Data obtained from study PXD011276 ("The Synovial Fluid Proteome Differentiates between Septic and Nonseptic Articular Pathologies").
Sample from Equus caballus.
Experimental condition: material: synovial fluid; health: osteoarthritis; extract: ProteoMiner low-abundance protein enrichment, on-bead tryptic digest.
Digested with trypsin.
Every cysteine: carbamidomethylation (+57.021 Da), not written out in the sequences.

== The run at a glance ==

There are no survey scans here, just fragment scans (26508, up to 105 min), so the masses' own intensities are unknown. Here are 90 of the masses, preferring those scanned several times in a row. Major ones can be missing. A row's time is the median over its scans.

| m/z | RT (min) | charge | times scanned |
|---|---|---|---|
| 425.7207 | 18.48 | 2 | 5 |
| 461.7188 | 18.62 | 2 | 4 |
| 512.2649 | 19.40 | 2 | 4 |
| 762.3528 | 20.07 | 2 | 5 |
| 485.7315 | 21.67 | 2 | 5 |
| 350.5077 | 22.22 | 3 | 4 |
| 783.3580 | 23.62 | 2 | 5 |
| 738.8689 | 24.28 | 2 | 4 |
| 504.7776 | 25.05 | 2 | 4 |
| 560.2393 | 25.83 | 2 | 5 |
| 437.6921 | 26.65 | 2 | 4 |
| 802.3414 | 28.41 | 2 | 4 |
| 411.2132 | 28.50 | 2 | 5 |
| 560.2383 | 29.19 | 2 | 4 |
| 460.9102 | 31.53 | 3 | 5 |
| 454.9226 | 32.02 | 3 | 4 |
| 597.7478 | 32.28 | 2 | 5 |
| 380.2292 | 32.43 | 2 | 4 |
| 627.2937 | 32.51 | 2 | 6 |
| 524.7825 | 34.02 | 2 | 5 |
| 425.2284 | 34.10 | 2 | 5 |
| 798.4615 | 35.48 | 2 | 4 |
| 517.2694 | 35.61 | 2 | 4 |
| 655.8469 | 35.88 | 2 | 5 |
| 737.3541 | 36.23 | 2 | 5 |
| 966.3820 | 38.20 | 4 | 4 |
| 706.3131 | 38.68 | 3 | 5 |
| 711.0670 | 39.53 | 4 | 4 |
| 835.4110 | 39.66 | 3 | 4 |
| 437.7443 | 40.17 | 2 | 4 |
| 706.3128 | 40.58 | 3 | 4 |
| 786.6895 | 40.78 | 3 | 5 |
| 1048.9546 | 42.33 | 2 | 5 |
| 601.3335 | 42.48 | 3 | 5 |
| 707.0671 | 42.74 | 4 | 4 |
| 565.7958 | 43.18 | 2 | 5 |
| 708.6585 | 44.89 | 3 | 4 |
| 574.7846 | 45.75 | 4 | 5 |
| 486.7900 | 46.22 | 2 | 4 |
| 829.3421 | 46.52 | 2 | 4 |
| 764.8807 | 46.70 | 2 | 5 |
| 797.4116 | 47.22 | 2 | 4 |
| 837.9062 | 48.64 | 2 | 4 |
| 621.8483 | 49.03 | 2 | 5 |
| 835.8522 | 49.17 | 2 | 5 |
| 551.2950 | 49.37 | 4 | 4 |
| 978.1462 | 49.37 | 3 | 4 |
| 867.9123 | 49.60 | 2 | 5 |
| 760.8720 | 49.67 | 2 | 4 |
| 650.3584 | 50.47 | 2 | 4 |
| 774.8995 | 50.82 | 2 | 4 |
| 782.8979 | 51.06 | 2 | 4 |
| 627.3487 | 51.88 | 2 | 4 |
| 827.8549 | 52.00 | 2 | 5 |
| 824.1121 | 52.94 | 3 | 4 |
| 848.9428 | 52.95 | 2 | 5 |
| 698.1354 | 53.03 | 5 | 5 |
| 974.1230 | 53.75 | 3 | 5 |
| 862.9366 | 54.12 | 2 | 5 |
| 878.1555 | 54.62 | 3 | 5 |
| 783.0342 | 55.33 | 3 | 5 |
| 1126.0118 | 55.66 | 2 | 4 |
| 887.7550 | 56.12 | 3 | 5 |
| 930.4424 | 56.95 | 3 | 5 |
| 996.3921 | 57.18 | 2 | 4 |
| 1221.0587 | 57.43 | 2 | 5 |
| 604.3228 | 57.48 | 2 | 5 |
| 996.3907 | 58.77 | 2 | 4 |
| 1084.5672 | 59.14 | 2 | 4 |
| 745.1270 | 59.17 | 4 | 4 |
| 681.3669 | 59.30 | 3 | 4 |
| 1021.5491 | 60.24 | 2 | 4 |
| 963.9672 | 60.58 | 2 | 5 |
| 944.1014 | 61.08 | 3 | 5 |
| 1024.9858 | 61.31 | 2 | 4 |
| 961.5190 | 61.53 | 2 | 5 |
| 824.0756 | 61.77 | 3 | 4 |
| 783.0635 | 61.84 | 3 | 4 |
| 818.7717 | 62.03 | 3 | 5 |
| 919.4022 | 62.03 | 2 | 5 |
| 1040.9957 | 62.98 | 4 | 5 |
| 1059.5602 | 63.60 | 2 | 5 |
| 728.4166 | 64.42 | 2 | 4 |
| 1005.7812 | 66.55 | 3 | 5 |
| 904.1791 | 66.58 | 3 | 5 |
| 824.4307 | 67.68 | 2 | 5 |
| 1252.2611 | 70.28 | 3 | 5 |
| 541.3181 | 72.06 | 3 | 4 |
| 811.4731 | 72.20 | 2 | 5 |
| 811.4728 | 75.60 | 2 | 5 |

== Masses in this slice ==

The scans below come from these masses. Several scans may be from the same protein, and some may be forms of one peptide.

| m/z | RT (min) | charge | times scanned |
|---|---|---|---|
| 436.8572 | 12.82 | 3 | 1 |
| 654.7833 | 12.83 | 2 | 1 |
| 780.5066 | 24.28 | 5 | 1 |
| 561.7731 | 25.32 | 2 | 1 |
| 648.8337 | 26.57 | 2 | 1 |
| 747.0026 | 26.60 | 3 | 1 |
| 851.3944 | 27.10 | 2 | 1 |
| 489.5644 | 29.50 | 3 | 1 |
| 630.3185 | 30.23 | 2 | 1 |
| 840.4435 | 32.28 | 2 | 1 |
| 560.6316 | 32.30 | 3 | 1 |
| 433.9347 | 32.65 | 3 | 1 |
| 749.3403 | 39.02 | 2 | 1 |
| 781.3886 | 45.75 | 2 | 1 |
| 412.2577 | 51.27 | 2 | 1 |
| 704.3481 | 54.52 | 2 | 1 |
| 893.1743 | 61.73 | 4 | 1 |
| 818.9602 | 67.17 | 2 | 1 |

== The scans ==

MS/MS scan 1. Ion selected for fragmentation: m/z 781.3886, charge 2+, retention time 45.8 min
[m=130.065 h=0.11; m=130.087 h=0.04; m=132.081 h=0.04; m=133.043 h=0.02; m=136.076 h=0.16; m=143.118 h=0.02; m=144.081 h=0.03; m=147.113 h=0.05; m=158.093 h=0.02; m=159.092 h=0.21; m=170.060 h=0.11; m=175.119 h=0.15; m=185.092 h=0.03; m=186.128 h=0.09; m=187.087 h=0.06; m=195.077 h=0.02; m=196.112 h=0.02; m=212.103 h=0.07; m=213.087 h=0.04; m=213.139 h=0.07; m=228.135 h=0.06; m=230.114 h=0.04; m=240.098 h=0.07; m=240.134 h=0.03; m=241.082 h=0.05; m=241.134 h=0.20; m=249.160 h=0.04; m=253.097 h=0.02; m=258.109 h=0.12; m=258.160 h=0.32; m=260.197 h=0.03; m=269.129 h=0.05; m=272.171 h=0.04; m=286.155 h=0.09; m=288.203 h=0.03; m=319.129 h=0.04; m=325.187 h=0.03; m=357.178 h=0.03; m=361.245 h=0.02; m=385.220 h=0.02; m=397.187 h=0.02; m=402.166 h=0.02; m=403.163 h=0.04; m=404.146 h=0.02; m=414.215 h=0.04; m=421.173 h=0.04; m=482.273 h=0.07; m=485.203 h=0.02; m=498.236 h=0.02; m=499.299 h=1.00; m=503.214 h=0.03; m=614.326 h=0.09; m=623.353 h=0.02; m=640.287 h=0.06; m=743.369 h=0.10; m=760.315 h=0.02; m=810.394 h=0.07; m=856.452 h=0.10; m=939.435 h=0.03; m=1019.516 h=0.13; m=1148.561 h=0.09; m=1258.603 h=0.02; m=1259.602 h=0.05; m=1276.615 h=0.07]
Rank 1: WVQEYIEDPNLR
Posterior probability: 99%
Alternatives: nothing close
Protein: C-C motif chemokine (CCL16, A0A9L0RAR0)
Assignments: immonium Y = 136.076; y1-NH3 = 158.093; immonium W = 159.092; y1 = 175.119; internal DP-CO = 185.092; internal PN = 212.103; internal DP = 213.087; internal VQ = 228.135; internal QE-CO = 230.114; internal QE-H2O = 240.098; internal QE = 258.109; a2 = 258.160; b2 = 286.155; y2 = 288.203; internal PNL = 325.187; internal VQE = 357.178; y3-NH3 = 385.220; b3-NH3 = 397.187; internal QEY-H2O = 403.163; b3 = 414.215; internal QEY = 421.173; y4-NH3 = 482.273; y4 = 499.299; y5 = 614.326; y6 = 743.369; y7 = 856.452; y8 = 1019.516; y9 = 1148.561; y10-H2O = 1258.603; y10-NH3 = 1259.602; y10 = 1276.615

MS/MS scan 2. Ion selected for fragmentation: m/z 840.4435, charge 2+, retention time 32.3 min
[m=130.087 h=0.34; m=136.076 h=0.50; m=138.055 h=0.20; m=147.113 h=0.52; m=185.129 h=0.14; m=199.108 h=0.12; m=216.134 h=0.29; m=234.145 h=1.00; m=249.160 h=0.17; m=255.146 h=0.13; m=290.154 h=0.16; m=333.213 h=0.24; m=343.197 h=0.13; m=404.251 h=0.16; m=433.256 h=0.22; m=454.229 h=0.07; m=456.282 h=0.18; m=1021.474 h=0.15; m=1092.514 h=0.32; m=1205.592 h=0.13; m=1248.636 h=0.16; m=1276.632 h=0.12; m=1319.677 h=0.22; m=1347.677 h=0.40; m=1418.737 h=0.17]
Rank 1: YIRPTCTEALAAVSK
Posterior probability: 99%
Alternatives: nothing close
Protein: Carboxypeptidase B2 (CPB2, A0A5F5PLV2)
Assignments: y1-NH3 = 130.087; immonium Y = 136.076; y1 = 147.113; internal AL = 185.129; internal PT = 199.108; y2-H2O = 216.134; y2 = 234.145; a2 = 249.160; y3 = 333.213; y4 = 404.251; b3 = 433.256; b8 = 1021.474; b9 = 1092.514; b10 = 1205.592; a11 = 1248.636; b11 = 1276.632; a12 = 1319.677; b12 = 1347.677

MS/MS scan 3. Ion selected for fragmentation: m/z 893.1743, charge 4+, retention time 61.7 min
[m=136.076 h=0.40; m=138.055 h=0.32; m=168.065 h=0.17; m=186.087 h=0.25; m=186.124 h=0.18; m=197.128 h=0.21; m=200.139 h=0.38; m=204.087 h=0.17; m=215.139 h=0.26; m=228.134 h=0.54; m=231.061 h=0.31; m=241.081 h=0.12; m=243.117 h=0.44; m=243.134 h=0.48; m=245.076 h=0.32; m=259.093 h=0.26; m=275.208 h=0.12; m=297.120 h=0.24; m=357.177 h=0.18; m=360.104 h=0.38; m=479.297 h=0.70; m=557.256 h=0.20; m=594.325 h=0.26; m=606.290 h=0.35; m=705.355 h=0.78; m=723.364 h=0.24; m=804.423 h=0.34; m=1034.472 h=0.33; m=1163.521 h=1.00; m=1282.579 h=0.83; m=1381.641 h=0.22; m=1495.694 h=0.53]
Rank 1: KADYQVVDDEIEANLEEINVSEDDIEDGFKK
Posterior probability: 90%
Alternatives: nothing close
Protein: Calpain-2 catalytic subunit (CAPN2, F6PGW8)
Assignments: immonium Y = 136.076; internal AN = 186.087; b2 = 200.139; internal EI-CO = 215.139; internal QV = 228.134; internal DD = 231.061; internal EE-H2O = 241.081; internal EI = 243.134; internal DE = 245.076; internal EE = 259.093; y2 = 275.208; internal NLE = 357.177; internal DDE = 360.104; y4 = 479.297; y5 = 594.325; b5 = 606.290; b6 = 705.355; y6 = 723.364; b7 = 804.423; b9 = 1034.472; b10 = 1163.521; y11 = 1282.579; y12 = 1381.641; y13 = 1495.694

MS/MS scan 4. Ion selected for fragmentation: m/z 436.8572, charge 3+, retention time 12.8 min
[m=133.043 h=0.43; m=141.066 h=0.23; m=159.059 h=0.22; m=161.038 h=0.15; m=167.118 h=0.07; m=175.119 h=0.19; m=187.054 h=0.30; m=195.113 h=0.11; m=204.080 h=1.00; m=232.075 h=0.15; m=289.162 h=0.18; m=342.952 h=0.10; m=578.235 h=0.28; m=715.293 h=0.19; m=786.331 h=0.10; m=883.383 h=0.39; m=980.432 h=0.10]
Rank 1: CAPPPAHCEGGR
Posterior probability: 99%
Alternatives: nothing close
Protein: Serine protease HTRA1 (HTRA1, A0A9L0RVJ3)
Assignments: a1 = 133.043; internal PP-CO = 167.118; y1 = 175.119; internal PP = 195.113; a2 = 204.080; b2 = 232.075; y3 = 289.162; y5 = 578.235; y6 = 715.293; y7 = 786.331; y8 = 883.383; y9 = 980.432

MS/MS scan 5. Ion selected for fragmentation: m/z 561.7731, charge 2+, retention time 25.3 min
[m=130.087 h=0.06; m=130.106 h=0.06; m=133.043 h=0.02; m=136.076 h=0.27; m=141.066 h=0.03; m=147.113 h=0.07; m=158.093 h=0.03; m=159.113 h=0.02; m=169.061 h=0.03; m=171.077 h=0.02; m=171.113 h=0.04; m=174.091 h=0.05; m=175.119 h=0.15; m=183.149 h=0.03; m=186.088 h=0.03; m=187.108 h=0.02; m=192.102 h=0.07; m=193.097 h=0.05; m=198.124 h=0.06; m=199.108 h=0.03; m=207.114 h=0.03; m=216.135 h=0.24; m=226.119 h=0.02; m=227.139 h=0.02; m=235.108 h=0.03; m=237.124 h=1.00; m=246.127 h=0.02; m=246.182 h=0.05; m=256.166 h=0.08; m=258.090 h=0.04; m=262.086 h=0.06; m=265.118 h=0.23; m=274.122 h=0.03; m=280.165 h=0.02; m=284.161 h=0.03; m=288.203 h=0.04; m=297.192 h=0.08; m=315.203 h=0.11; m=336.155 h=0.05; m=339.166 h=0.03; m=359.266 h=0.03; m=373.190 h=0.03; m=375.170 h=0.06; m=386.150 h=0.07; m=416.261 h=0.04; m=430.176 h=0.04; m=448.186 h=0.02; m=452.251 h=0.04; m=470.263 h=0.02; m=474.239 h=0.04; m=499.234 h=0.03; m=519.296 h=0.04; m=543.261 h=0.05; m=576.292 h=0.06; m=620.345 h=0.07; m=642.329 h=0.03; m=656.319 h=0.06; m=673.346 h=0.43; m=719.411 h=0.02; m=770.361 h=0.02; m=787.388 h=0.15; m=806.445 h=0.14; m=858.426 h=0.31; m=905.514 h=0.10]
Rank 1: TYANPCQLR
Posterior probability: 99%
Alternatives: nothing close
Protein: Serine protease HTRA1 (HTRA1, A0A9L0RVJ3)
Assignments: immonium C(cam) = 133.043; immonium Y = 136.076; y1-NH3 = 158.093; y1 = 175.119; internal AN = 186.088; internal YA-CO = 207.114; internal YA = 235.108; a2 = 237.124; internal PC = 258.090; b2 = 265.118; y2 = 288.203; b3 = 336.155; internal PCQ = 386.150; y3 = 416.261; internal PCQL = 499.234; y4 = 576.292; y5-NH3 = 656.319; y5 = 673.346; y6-NH3 = 770.361; y6 = 787.388; y7 = 858.426
Likely also present: SKVSVTCLVK [z=2] - y1 = 147.113; b2 = 216.135; y2 = 246.182; b3 = 315.203; y3 = 359.266; y4 = 519.296; y5 = 620.345; y6 = 719.411; y7 = 806.445; y8 = 905.514

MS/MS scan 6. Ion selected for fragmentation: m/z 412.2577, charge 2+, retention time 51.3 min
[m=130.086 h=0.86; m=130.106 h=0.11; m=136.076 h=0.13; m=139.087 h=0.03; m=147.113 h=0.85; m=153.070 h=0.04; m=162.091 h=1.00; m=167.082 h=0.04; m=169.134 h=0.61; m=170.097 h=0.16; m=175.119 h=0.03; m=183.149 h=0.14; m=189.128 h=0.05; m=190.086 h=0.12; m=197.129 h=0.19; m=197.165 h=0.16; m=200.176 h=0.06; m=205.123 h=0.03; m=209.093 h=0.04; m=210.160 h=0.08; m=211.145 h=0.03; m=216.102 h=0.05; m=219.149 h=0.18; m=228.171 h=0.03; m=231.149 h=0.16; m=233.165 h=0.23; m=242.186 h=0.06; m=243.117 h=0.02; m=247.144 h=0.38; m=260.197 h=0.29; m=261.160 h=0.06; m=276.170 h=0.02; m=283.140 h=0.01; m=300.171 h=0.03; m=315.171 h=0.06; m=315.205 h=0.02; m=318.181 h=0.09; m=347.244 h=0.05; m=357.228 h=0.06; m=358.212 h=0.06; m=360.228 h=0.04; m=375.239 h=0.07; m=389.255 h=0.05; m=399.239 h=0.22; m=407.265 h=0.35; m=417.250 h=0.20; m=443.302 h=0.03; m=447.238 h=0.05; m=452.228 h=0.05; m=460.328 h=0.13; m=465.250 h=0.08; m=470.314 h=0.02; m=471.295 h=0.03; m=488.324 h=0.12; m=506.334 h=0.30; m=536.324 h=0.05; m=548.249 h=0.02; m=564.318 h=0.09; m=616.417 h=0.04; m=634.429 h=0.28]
Rank 1: VFLGFLK
Posterior probability: 90%
Alternatives: nothing close
Protein: Leukotriene A(4) hydrolase (LTA4H, A0A9L0S6L5)
Assignments: y1-NH3 = 130.086; y1 = 147.113; a2 = 219.149; y2-H2O = 242.186; b2 = 247.144; y2 = 260.197; internal FLG = 318.181; b3 = 360.228; y3-H2O = 389.255; b4-H2O = 399.239; y3 = 407.265; b4 = 417.250; internal FLGF = 465.250; a5 = 536.324; b5 = 564.318

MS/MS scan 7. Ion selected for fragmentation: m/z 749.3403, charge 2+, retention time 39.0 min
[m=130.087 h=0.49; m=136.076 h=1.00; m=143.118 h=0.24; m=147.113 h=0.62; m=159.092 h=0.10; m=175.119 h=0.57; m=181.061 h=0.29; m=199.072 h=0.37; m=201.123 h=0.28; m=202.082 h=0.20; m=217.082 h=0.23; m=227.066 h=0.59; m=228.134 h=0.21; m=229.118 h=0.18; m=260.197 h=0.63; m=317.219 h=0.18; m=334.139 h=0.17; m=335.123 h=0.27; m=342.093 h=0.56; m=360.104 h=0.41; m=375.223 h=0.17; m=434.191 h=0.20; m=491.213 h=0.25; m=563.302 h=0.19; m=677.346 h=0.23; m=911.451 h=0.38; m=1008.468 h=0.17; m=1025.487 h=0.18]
Rank 1: EDDLNSFNSTDLK
Posterior probability: 99%
Alternatives: nothing close
Protein: Leukotriene A(4) hydrolase (LTA4H, A0A9L0S6L5)
Assignments: y1-NH3 = 130.087; y1 = 147.113; internal DL-CO = 201.123; internal NS = 202.082; a2 = 217.082; b2-H2O = 227.066; internal LN = 228.134; internal DL = 229.118; y2 = 260.197; b3-H2O = 342.093; b3 = 360.104; y3 = 375.223; y5 = 563.302; y6 = 677.346; y8 = 911.451; y9-NH3 = 1008.468; y9 = 1025.487

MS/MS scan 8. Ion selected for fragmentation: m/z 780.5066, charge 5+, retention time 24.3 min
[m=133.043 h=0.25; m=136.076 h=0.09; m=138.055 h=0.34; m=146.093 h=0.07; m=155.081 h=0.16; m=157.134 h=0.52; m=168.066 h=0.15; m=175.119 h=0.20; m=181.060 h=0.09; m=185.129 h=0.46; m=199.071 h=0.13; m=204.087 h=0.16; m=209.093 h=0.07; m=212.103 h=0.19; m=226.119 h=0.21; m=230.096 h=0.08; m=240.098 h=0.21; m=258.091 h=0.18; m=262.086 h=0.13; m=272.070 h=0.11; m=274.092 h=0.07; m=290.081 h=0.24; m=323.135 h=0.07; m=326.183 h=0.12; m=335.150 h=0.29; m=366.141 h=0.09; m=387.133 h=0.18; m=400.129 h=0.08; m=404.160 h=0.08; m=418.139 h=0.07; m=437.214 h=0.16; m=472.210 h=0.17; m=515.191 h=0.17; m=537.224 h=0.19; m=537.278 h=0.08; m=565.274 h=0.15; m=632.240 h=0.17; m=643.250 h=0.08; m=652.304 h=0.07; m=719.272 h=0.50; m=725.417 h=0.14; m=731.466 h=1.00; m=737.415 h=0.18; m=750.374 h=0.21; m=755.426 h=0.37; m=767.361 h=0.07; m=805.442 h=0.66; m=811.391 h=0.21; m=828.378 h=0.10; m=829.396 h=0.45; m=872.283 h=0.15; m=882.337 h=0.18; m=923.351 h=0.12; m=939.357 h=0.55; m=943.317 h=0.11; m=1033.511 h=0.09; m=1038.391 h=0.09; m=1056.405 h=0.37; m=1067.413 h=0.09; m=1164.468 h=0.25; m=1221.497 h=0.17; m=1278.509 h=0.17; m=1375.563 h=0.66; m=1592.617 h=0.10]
Rank 1: LAADGHSCEDPCAHAPCEQQCEPGGPQGYSCHCR
Posterior probability: 99%
Alternatives: nothing close
Protein: Endosialin (CD248, A0A3Q2HA78)
Assignments: immonium C(cam) = 133.043; immonium Y = 136.076; internal PG = 155.081; a2 = 157.134; y1 = 175.119; b2 = 185.129; internal PGG = 212.103; internal PQ = 226.119; internal PC-CO = 230.096; internal PC = 258.091; internal CE-CO = 262.086; internal CE-H2O = 272.070; internal CE = 290.081; y2 = 335.150; internal PCE = 387.133; internal CEQ-H2O = 400.129; internal CEQ = 418.139; internal PGGPQ = 437.214; y3 = 472.210; internal PCEQ = 515.191; internal PCAHA = 537.224; a6 = 537.278; b6 = 565.274; y4 = 632.240; internal PCEQQ = 643.250; b7 = 652.304; y5 = 719.272; y6 = 882.337; y7 = 939.357; b10-H2O = 1038.391; b10 = 1056.405; y8 = 1067.413; y9 = 1164.468; y10 = 1221.497; y11 = 1278.509; y12 = 1375.563; b15 = 1592.617

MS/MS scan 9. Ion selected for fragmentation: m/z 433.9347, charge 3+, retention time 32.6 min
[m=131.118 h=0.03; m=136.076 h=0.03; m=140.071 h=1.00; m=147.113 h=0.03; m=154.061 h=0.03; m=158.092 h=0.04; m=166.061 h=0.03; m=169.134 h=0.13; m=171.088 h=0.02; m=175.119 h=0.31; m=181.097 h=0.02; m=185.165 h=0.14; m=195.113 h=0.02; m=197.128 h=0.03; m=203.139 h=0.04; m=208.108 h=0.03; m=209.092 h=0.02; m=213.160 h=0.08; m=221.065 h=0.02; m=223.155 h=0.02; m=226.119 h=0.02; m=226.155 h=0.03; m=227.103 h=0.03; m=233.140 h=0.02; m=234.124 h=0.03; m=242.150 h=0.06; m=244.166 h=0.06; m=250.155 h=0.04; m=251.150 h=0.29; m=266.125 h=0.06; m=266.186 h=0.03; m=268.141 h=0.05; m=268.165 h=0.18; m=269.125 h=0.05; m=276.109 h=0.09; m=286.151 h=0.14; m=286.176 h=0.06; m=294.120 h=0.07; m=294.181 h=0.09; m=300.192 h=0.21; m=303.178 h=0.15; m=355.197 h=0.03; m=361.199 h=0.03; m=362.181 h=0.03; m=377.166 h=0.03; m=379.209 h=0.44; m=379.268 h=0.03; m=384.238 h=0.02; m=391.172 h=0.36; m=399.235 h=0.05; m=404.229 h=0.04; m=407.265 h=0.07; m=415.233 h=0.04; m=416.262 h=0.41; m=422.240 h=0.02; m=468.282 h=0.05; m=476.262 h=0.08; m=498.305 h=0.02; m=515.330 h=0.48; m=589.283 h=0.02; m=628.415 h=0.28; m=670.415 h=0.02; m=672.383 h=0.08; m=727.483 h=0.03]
Rank 1: LHQPPVIVLQR
Posterior probability: 99%
Alternatives: nothing close
Protein: Serine protease HTRA1 (HTRA1, A0A9L0RVJ3)
Assignments: y1-NH3 = 158.092; internal PV-CO = 169.134; y1 = 175.119; internal VI-CO = 185.165; internal PP = 195.113; internal PV = 197.128; internal VI = 213.160; a2 = 223.155; internal QP = 226.119; b2-H2O = 233.140; internal LQ = 242.150; b2 = 251.150; internal HQ = 266.125; y2-NH3 = 286.151; internal PPV = 294.181; y2 = 303.178; b3-H2O = 361.199; b3-NH3 = 362.181; b3 = 379.209; y3-NH3 = 399.235; internal PPVI = 407.265; y3 = 416.262; internal QPPV = 422.240; b4 = 476.262; y4-NH3 = 498.305; y4 = 515.330; y5 = 628.415; b6 = 672.383; y6 = 727.483

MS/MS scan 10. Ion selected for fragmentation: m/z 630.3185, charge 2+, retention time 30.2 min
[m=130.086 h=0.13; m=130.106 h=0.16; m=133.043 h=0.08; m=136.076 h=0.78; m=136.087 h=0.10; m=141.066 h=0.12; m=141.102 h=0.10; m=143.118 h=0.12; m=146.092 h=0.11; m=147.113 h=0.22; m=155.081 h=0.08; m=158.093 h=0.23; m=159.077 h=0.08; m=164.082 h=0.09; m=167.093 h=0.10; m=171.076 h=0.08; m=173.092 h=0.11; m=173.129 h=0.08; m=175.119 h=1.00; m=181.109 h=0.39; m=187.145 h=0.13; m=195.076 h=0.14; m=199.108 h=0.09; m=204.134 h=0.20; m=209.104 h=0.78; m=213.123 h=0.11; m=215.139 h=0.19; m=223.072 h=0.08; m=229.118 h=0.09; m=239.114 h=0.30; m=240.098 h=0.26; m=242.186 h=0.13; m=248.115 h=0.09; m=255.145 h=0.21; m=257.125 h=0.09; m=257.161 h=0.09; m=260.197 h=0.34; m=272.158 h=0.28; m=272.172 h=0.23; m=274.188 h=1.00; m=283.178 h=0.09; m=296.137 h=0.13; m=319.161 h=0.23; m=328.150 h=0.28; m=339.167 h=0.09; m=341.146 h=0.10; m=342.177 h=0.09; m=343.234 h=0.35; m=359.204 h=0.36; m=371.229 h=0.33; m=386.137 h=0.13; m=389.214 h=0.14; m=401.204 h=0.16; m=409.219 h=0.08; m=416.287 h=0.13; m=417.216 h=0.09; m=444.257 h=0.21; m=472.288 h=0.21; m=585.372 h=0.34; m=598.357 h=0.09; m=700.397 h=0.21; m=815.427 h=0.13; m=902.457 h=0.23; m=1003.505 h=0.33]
Rank 1: QQTSDDLLSPR
Posterior probability: 99%
Alternatives: nothing close
Protein: Carboxypeptidase B2 (CPB2, A0A5F5PLV2)
Assignments: y1-NH3 = 158.093; y1 = 175.119; b2-H2O = 239.114; b2-NH3 = 240.098; y2-NH3 = 255.145; b2 = 257.125; y2 = 272.172; b3-NH3 = 341.146; y3-NH3 = 342.177; y3 = 359.204; y4 = 472.288; y5 = 585.372; y6 = 700.397; y7 = 815.427; y8 = 902.457; y9 = 1003.505

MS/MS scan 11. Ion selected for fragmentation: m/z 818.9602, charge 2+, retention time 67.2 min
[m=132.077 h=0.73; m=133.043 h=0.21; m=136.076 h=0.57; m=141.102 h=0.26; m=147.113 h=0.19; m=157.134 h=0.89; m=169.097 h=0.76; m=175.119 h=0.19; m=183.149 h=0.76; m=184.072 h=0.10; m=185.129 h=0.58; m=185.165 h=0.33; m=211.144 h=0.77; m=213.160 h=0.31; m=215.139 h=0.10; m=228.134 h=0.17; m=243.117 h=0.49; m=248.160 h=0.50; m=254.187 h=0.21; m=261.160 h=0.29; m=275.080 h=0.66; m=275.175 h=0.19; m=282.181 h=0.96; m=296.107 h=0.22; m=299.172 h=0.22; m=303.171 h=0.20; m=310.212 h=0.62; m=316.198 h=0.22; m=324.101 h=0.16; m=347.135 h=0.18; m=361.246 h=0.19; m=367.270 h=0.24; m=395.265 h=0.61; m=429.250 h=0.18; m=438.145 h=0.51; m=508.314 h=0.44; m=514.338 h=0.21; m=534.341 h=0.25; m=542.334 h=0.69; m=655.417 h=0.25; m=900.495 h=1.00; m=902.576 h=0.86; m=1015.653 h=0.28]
Rank 1: ALNCYLPAIIFITK
Posterior probability: 99%
Alternatives: nothing close
Protein: C-C motif chemokine (CCL16, A0A9L0RAR0)
Assignments: immonium C(cam) = 133.043; immonium Y = 136.076; y1 = 147.113; a2 = 157.134; b2 = 185.129; y2 = 248.160; internal LPA = 282.181; b3 = 299.172; y3 = 361.246; internal LPAI = 395.265; internal NCY = 438.145; y4 = 508.314; internal PAIIF = 542.334; internal PAIIFI = 655.417; y8 = 902.576; y9 = 1015.653

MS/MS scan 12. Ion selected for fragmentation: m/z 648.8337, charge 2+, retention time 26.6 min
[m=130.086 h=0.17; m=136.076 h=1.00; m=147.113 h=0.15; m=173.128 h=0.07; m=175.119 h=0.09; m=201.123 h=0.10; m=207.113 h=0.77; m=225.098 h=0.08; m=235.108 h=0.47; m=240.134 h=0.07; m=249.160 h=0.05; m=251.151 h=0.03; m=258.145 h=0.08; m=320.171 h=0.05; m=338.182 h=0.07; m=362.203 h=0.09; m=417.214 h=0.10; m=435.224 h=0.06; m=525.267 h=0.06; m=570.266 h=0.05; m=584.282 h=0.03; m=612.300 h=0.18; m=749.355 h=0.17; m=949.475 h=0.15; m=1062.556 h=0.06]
Rank 1: AYISIHSYSQK
Posterior probability: 99%
Alternatives: nothing close
Protein: Carboxypeptidase B2 (CPB2, A0A5F5PLV2)
Assignments: y1-NH3 = 130.086; immonium Y = 136.076; y1 = 147.113; internal IS-CO = 173.128; internal IS = 201.123; a2 = 207.113; internal HS = 225.098; b2 = 235.108; internal IH = 251.151; y2-NH3 = 258.145; internal SIH-H2O = 320.171; internal SIH = 338.182; y3 = 362.203; b4-H2O = 417.214; b4 = 435.224; y4 = 525.267; y5 = 612.300; y6 = 749.355; y8 = 949.475; y9 = 1062.556

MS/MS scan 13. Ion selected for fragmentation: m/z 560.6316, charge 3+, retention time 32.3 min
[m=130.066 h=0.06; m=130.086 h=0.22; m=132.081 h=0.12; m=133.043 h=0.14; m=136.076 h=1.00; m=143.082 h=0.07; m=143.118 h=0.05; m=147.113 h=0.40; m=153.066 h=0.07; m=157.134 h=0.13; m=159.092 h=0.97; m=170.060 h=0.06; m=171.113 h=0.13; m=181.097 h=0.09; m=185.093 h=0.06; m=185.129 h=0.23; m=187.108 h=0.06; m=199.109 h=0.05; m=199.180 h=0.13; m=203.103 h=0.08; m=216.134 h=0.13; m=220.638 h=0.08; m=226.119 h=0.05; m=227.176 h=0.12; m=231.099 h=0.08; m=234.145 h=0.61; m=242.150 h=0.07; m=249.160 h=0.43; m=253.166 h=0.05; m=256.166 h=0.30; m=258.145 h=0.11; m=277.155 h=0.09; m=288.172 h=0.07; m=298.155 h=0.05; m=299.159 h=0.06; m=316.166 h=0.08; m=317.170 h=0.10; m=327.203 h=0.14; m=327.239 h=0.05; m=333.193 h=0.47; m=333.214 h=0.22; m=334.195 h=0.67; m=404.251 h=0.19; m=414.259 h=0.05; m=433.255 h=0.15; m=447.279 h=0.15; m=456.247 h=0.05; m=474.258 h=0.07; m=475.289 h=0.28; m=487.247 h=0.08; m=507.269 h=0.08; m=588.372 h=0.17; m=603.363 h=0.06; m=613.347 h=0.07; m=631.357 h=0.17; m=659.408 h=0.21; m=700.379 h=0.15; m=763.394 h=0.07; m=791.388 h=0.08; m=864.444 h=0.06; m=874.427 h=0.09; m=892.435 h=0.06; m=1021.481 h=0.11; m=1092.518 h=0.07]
Same neutral mass as scan 2, in a different charge state and at about the same time. Shared peaks include scan 2's b3, b8, b9, y1, y2, y3 and y4.
Rank 1: YIRPTCTEALAAVSK
Posterior probability: 99%
Alternatives: nothing close
Protein: Carboxypeptidase B2 (CPB2, A0A5F5PLV2)
Assignments: y1-NH3 = 130.086; immonium C(cam) = 133.043; immonium Y = 136.076; internal AA = 143.082; internal AV-CO = 143.118; y1 = 147.113; internal AL-CO = 157.134; internal AV = 171.113; internal PT-H2O = 181.097; internal AL = 185.129; internal VS = 187.108; internal PT = 199.109; internal TE-CO = 203.103; y2-H2O = 216.134; internal TE = 231.099; y2 = 234.145; internal AAV = 242.150; a2 = 249.160; internal ALA = 256.166; internal AVS = 258.145; b2 = 277.155; internal ALAA = 327.203; y3 = 333.214; y4 = 404.251; b3 = 433.255; y5 = 475.289; y6 = 588.372; a5 = 603.363; b5-H2O = 613.347; b5 = 631.357; y7 = 659.408; a6 = 763.394; b6 = 791.388; a7 = 864.444; b7-H2O = 874.427; b7 = 892.435; b8 = 1021.481; b9 = 1092.518

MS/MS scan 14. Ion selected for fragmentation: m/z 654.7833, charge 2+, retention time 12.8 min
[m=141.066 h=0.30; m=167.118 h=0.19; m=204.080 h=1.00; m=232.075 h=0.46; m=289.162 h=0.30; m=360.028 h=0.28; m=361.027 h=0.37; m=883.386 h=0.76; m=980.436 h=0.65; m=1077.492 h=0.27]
Same neutral mass as scan 4, in a different charge state and at about the same time. The peaks in common include that scan's b2, y3, y8 and y9.
Rank 1: CAPPPAHCEGGR
Posterior probability: 90%
Alternatives: nothing close
Protein: Serine protease HTRA1 (HTRA1, A0A9L0RVJ3)
Assignments: a2 = 204.080; b2 = 232.075; y3 = 289.162; y8 = 883.386; y9 = 980.436; y10 = 1077.492

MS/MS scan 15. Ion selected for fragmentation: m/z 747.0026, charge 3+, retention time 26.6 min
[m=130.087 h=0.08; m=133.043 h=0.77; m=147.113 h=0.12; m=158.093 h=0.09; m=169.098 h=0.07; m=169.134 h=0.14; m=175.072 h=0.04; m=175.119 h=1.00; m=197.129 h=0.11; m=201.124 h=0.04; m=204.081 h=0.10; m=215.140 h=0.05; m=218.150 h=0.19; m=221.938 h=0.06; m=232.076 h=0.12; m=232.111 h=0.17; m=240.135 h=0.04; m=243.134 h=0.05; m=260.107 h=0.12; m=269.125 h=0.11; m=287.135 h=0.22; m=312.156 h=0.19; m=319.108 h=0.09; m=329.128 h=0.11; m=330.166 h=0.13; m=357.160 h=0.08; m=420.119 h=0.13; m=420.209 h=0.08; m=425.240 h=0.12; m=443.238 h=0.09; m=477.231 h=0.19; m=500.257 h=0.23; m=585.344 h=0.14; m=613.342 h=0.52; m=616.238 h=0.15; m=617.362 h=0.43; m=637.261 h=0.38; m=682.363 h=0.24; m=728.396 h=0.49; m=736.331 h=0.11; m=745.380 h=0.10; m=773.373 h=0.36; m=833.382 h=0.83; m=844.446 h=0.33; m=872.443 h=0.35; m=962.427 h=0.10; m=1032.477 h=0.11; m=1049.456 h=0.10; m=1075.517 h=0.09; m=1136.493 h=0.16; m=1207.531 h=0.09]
Rank 1: RSQAGLCVCASSEPVCGSDAK
Posterior probability: 99%
Alternatives: nothing close
Protein: Serine protease HTRA1 (HTRA1, A0A9L0RVJ3)
Assignments: y1-NH3 = 130.087; immonium C(cam) = 133.043; y1 = 147.113; internal PV-CO = 169.134; internal SS = 175.072; internal PV = 197.129; y2-NH3 = 201.124; internal CA-CO = 204.081; y2 = 218.150; internal CA = 232.076; internal CV-CO = 232.111; internal CV = 260.107; internal SQA-H2O = 269.125; internal SQA = 287.135; internal CAS = 319.108; internal PVC = 357.160; internal CGSD = 420.119; y4 = 420.209; b4 = 443.238; y5 = 477.231; b5 = 500.257; a6 = 585.344; b6 = 613.342; internal PVCGSD = 616.238; y6 = 637.261; y7 = 736.331; a7 = 745.380; b7 = 773.373; y8 = 833.382; a8 = 844.446; b8 = 872.443; y9 = 962.427; b9 = 1032.477; y10 = 1049.456; y11 = 1136.493; y12 = 1207.531

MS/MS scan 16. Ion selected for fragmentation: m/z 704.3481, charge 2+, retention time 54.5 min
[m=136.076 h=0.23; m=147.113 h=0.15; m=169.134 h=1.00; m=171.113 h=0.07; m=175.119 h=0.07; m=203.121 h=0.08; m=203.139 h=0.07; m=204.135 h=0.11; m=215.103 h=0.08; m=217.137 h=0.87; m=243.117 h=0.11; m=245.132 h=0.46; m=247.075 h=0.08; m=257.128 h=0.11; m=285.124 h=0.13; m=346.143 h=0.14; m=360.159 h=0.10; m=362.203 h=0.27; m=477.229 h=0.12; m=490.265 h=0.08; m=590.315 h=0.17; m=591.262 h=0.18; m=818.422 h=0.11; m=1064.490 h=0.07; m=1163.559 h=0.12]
Rank 1: IMVDMLDLDGTGK
Posterior probability: 99%
Alternatives: nothing close
Protein: Calpain-2 catalytic subunit (CAPN2, F6PGW8)
Assignments: y1 = 147.113; y2 = 204.135; internal VD = 215.103; a2 = 217.137; b2 = 245.132; internal DM = 247.075; internal MVD = 346.143; internal DML = 360.159; y4 = 362.203; y5 = 477.229; y6 = 590.315; y8 = 818.422; y10 = 1064.490; y11 = 1163.559

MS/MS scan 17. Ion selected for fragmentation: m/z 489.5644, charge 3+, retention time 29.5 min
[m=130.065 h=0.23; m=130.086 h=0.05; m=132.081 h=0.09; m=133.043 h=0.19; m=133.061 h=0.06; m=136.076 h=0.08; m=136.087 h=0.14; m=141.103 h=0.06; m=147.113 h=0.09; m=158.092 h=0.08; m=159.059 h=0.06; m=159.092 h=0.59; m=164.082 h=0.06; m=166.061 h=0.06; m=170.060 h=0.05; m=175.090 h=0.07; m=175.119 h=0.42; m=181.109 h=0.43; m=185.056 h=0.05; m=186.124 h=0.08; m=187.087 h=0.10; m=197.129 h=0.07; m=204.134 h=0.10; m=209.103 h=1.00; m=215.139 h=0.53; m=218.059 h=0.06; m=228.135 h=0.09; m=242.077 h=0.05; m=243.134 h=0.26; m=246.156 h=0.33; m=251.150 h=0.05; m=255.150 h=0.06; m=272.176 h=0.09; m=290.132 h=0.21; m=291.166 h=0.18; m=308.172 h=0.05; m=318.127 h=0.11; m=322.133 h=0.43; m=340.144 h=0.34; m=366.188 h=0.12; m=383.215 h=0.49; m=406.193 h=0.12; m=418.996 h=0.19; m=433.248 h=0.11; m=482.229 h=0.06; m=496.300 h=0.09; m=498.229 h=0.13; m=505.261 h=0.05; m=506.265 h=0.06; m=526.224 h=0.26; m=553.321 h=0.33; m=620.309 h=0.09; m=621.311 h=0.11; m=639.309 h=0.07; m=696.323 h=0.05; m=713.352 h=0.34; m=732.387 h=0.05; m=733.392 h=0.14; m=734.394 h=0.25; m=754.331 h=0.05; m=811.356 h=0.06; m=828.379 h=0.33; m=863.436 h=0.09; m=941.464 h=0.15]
Rank 1: HAMWIDCGIHAR
Posterior probability: 99%
Alternatives: nothing close
Protein: Carboxypeptidase B2 (CPB2, A0A5F5PLV2)
Assignments: immonium C(cam) = 133.043; y1-NH3 = 158.092; immonium W = 159.092; y1 = 175.119; a2 = 181.109; b2 = 209.103; internal CG = 218.059; y2 = 246.156; internal IH = 251.150; internal MW-CO = 290.132; internal GIH = 308.172; internal MW = 318.127; b3-H2O = 322.133; b3 = 340.144; y3-NH3 = 366.188; y3 = 383.215; y4 = 496.300; a4 = 498.229; b4 = 526.224; y5 = 553.321; b5 = 639.309; y6-NH3 = 696.323; y6 = 713.352; b6 = 754.331; y7-NH3 = 811.356; y7 = 828.379; y8 = 941.464

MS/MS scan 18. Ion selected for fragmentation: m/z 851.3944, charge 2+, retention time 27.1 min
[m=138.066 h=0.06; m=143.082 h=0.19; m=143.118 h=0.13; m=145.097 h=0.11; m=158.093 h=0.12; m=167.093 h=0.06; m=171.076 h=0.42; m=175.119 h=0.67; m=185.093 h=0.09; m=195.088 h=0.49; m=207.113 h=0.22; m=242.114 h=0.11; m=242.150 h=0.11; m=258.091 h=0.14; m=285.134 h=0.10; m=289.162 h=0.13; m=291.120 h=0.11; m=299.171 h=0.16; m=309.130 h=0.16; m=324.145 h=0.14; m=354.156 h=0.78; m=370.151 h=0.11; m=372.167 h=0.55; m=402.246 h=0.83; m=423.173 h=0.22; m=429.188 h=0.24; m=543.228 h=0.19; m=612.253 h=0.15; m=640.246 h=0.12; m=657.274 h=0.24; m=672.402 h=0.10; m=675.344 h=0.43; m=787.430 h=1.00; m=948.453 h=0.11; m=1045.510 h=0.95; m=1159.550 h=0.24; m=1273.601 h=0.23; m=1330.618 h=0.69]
Rank 1: SFHGNNPCIGTDLNR
Posterior probability: 99%
Alternatives: nothing close
Protein: Carboxypeptidase B2 (CPB2, A0A5F5PLV2)
Assignments: y1-NH3 = 158.093; internal HG-CO = 167.093; y1 = 175.119; internal HG = 195.088; a2 = 207.113; internal PC = 258.091; internal FH = 285.134; y2 = 289.162; internal HGN = 309.130; b3-H2O = 354.156; b3 = 372.167; y3 = 402.246; internal HGNN = 423.173; b4 = 429.188; b5 = 543.228; b6-NH3 = 640.246; b6 = 657.274; y6 = 675.344; y8 = 948.453; y9 = 1045.510; y10 = 1159.550; y11 = 1273.601; y12 = 1330.618

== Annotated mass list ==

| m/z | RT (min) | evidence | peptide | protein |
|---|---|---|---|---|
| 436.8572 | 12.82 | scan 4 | CAPPPAHCEGGR | HTRA1 |
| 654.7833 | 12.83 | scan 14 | CAPPPAHCEGGR | HTRA1 |
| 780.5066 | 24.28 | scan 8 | LAADGHSCEDPCAHAPCEQQCEPGGPQGYSCHCR | CD248 |
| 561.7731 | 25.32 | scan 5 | TYANPCQLR | HTRA1 |
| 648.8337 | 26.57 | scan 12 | AYISIHSYSQK | CPB2 |
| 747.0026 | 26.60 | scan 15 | RSQAGLCVCASSEPVCGSDAK | HTRA1 |
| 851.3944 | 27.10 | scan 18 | SFHGNNPCIGTDLNR | CPB2 |
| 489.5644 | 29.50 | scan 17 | HAMWIDCGIHAR | CPB2 |
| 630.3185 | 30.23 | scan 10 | QQTSDDLLSPR | CPB2 |
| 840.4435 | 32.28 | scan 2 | YIRPTCTEALAAVSK | CPB2 |
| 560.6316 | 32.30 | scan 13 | YIRPTCTEALAAVSK | CPB2 |
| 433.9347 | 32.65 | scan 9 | LHQPPVIVLQR | HTRA1 |
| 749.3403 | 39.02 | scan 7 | EDDLNSFNSTDLK | LTA4H |
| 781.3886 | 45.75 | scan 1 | WVQEYIEDPNLR | CCL16 |
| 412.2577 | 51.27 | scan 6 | VFLGFLK | LTA4H |
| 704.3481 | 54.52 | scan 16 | IMVDMLDLDGTGK | CAPN2 |
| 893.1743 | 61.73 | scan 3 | KADYQVVDDEIEANLEEINVSEDDIEDGFKK | CAPN2 |
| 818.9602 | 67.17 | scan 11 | ALNCYLPAIIFITK | CCL16 |

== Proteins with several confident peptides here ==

- Scans 1 and 11: 2 peptides of C-C motif chemokine (CCL16, A0A9L0RAR0). These scans cover residues 112-125 and 138-149 of its 164 residues.
- Scans 2, 10, 12, 13, 17 and 18: 5 peptides of Carboxypeptidase B2 (CPB2, A0A5F5PLV2). These scans cover residues 104-114, 172-183, 243-257, 305-315 and 436-450 of its 459 residues.
- Scans 3 and 16: 2 peptides of Calpain-2 catalytic subunit (CAPN2, F6PGW8). These scans cover residues 506-536 and 579-591 of its 722 residues.
- Scans 4, 5, 9, 14 and 15: 4 peptides of Serine protease HTRA1 (HTRA1, A0A9L0RVJ3). These scans cover residues 88-99, 146-175 and 184-194 of its 522 residues.
- Scans 6 and 7: 2 peptides of Leukotriene A(4) hydrolase (LTA4H, A0A9L0S6L5). These scans cover residues 525-531 and 603-615 of its 733 residues.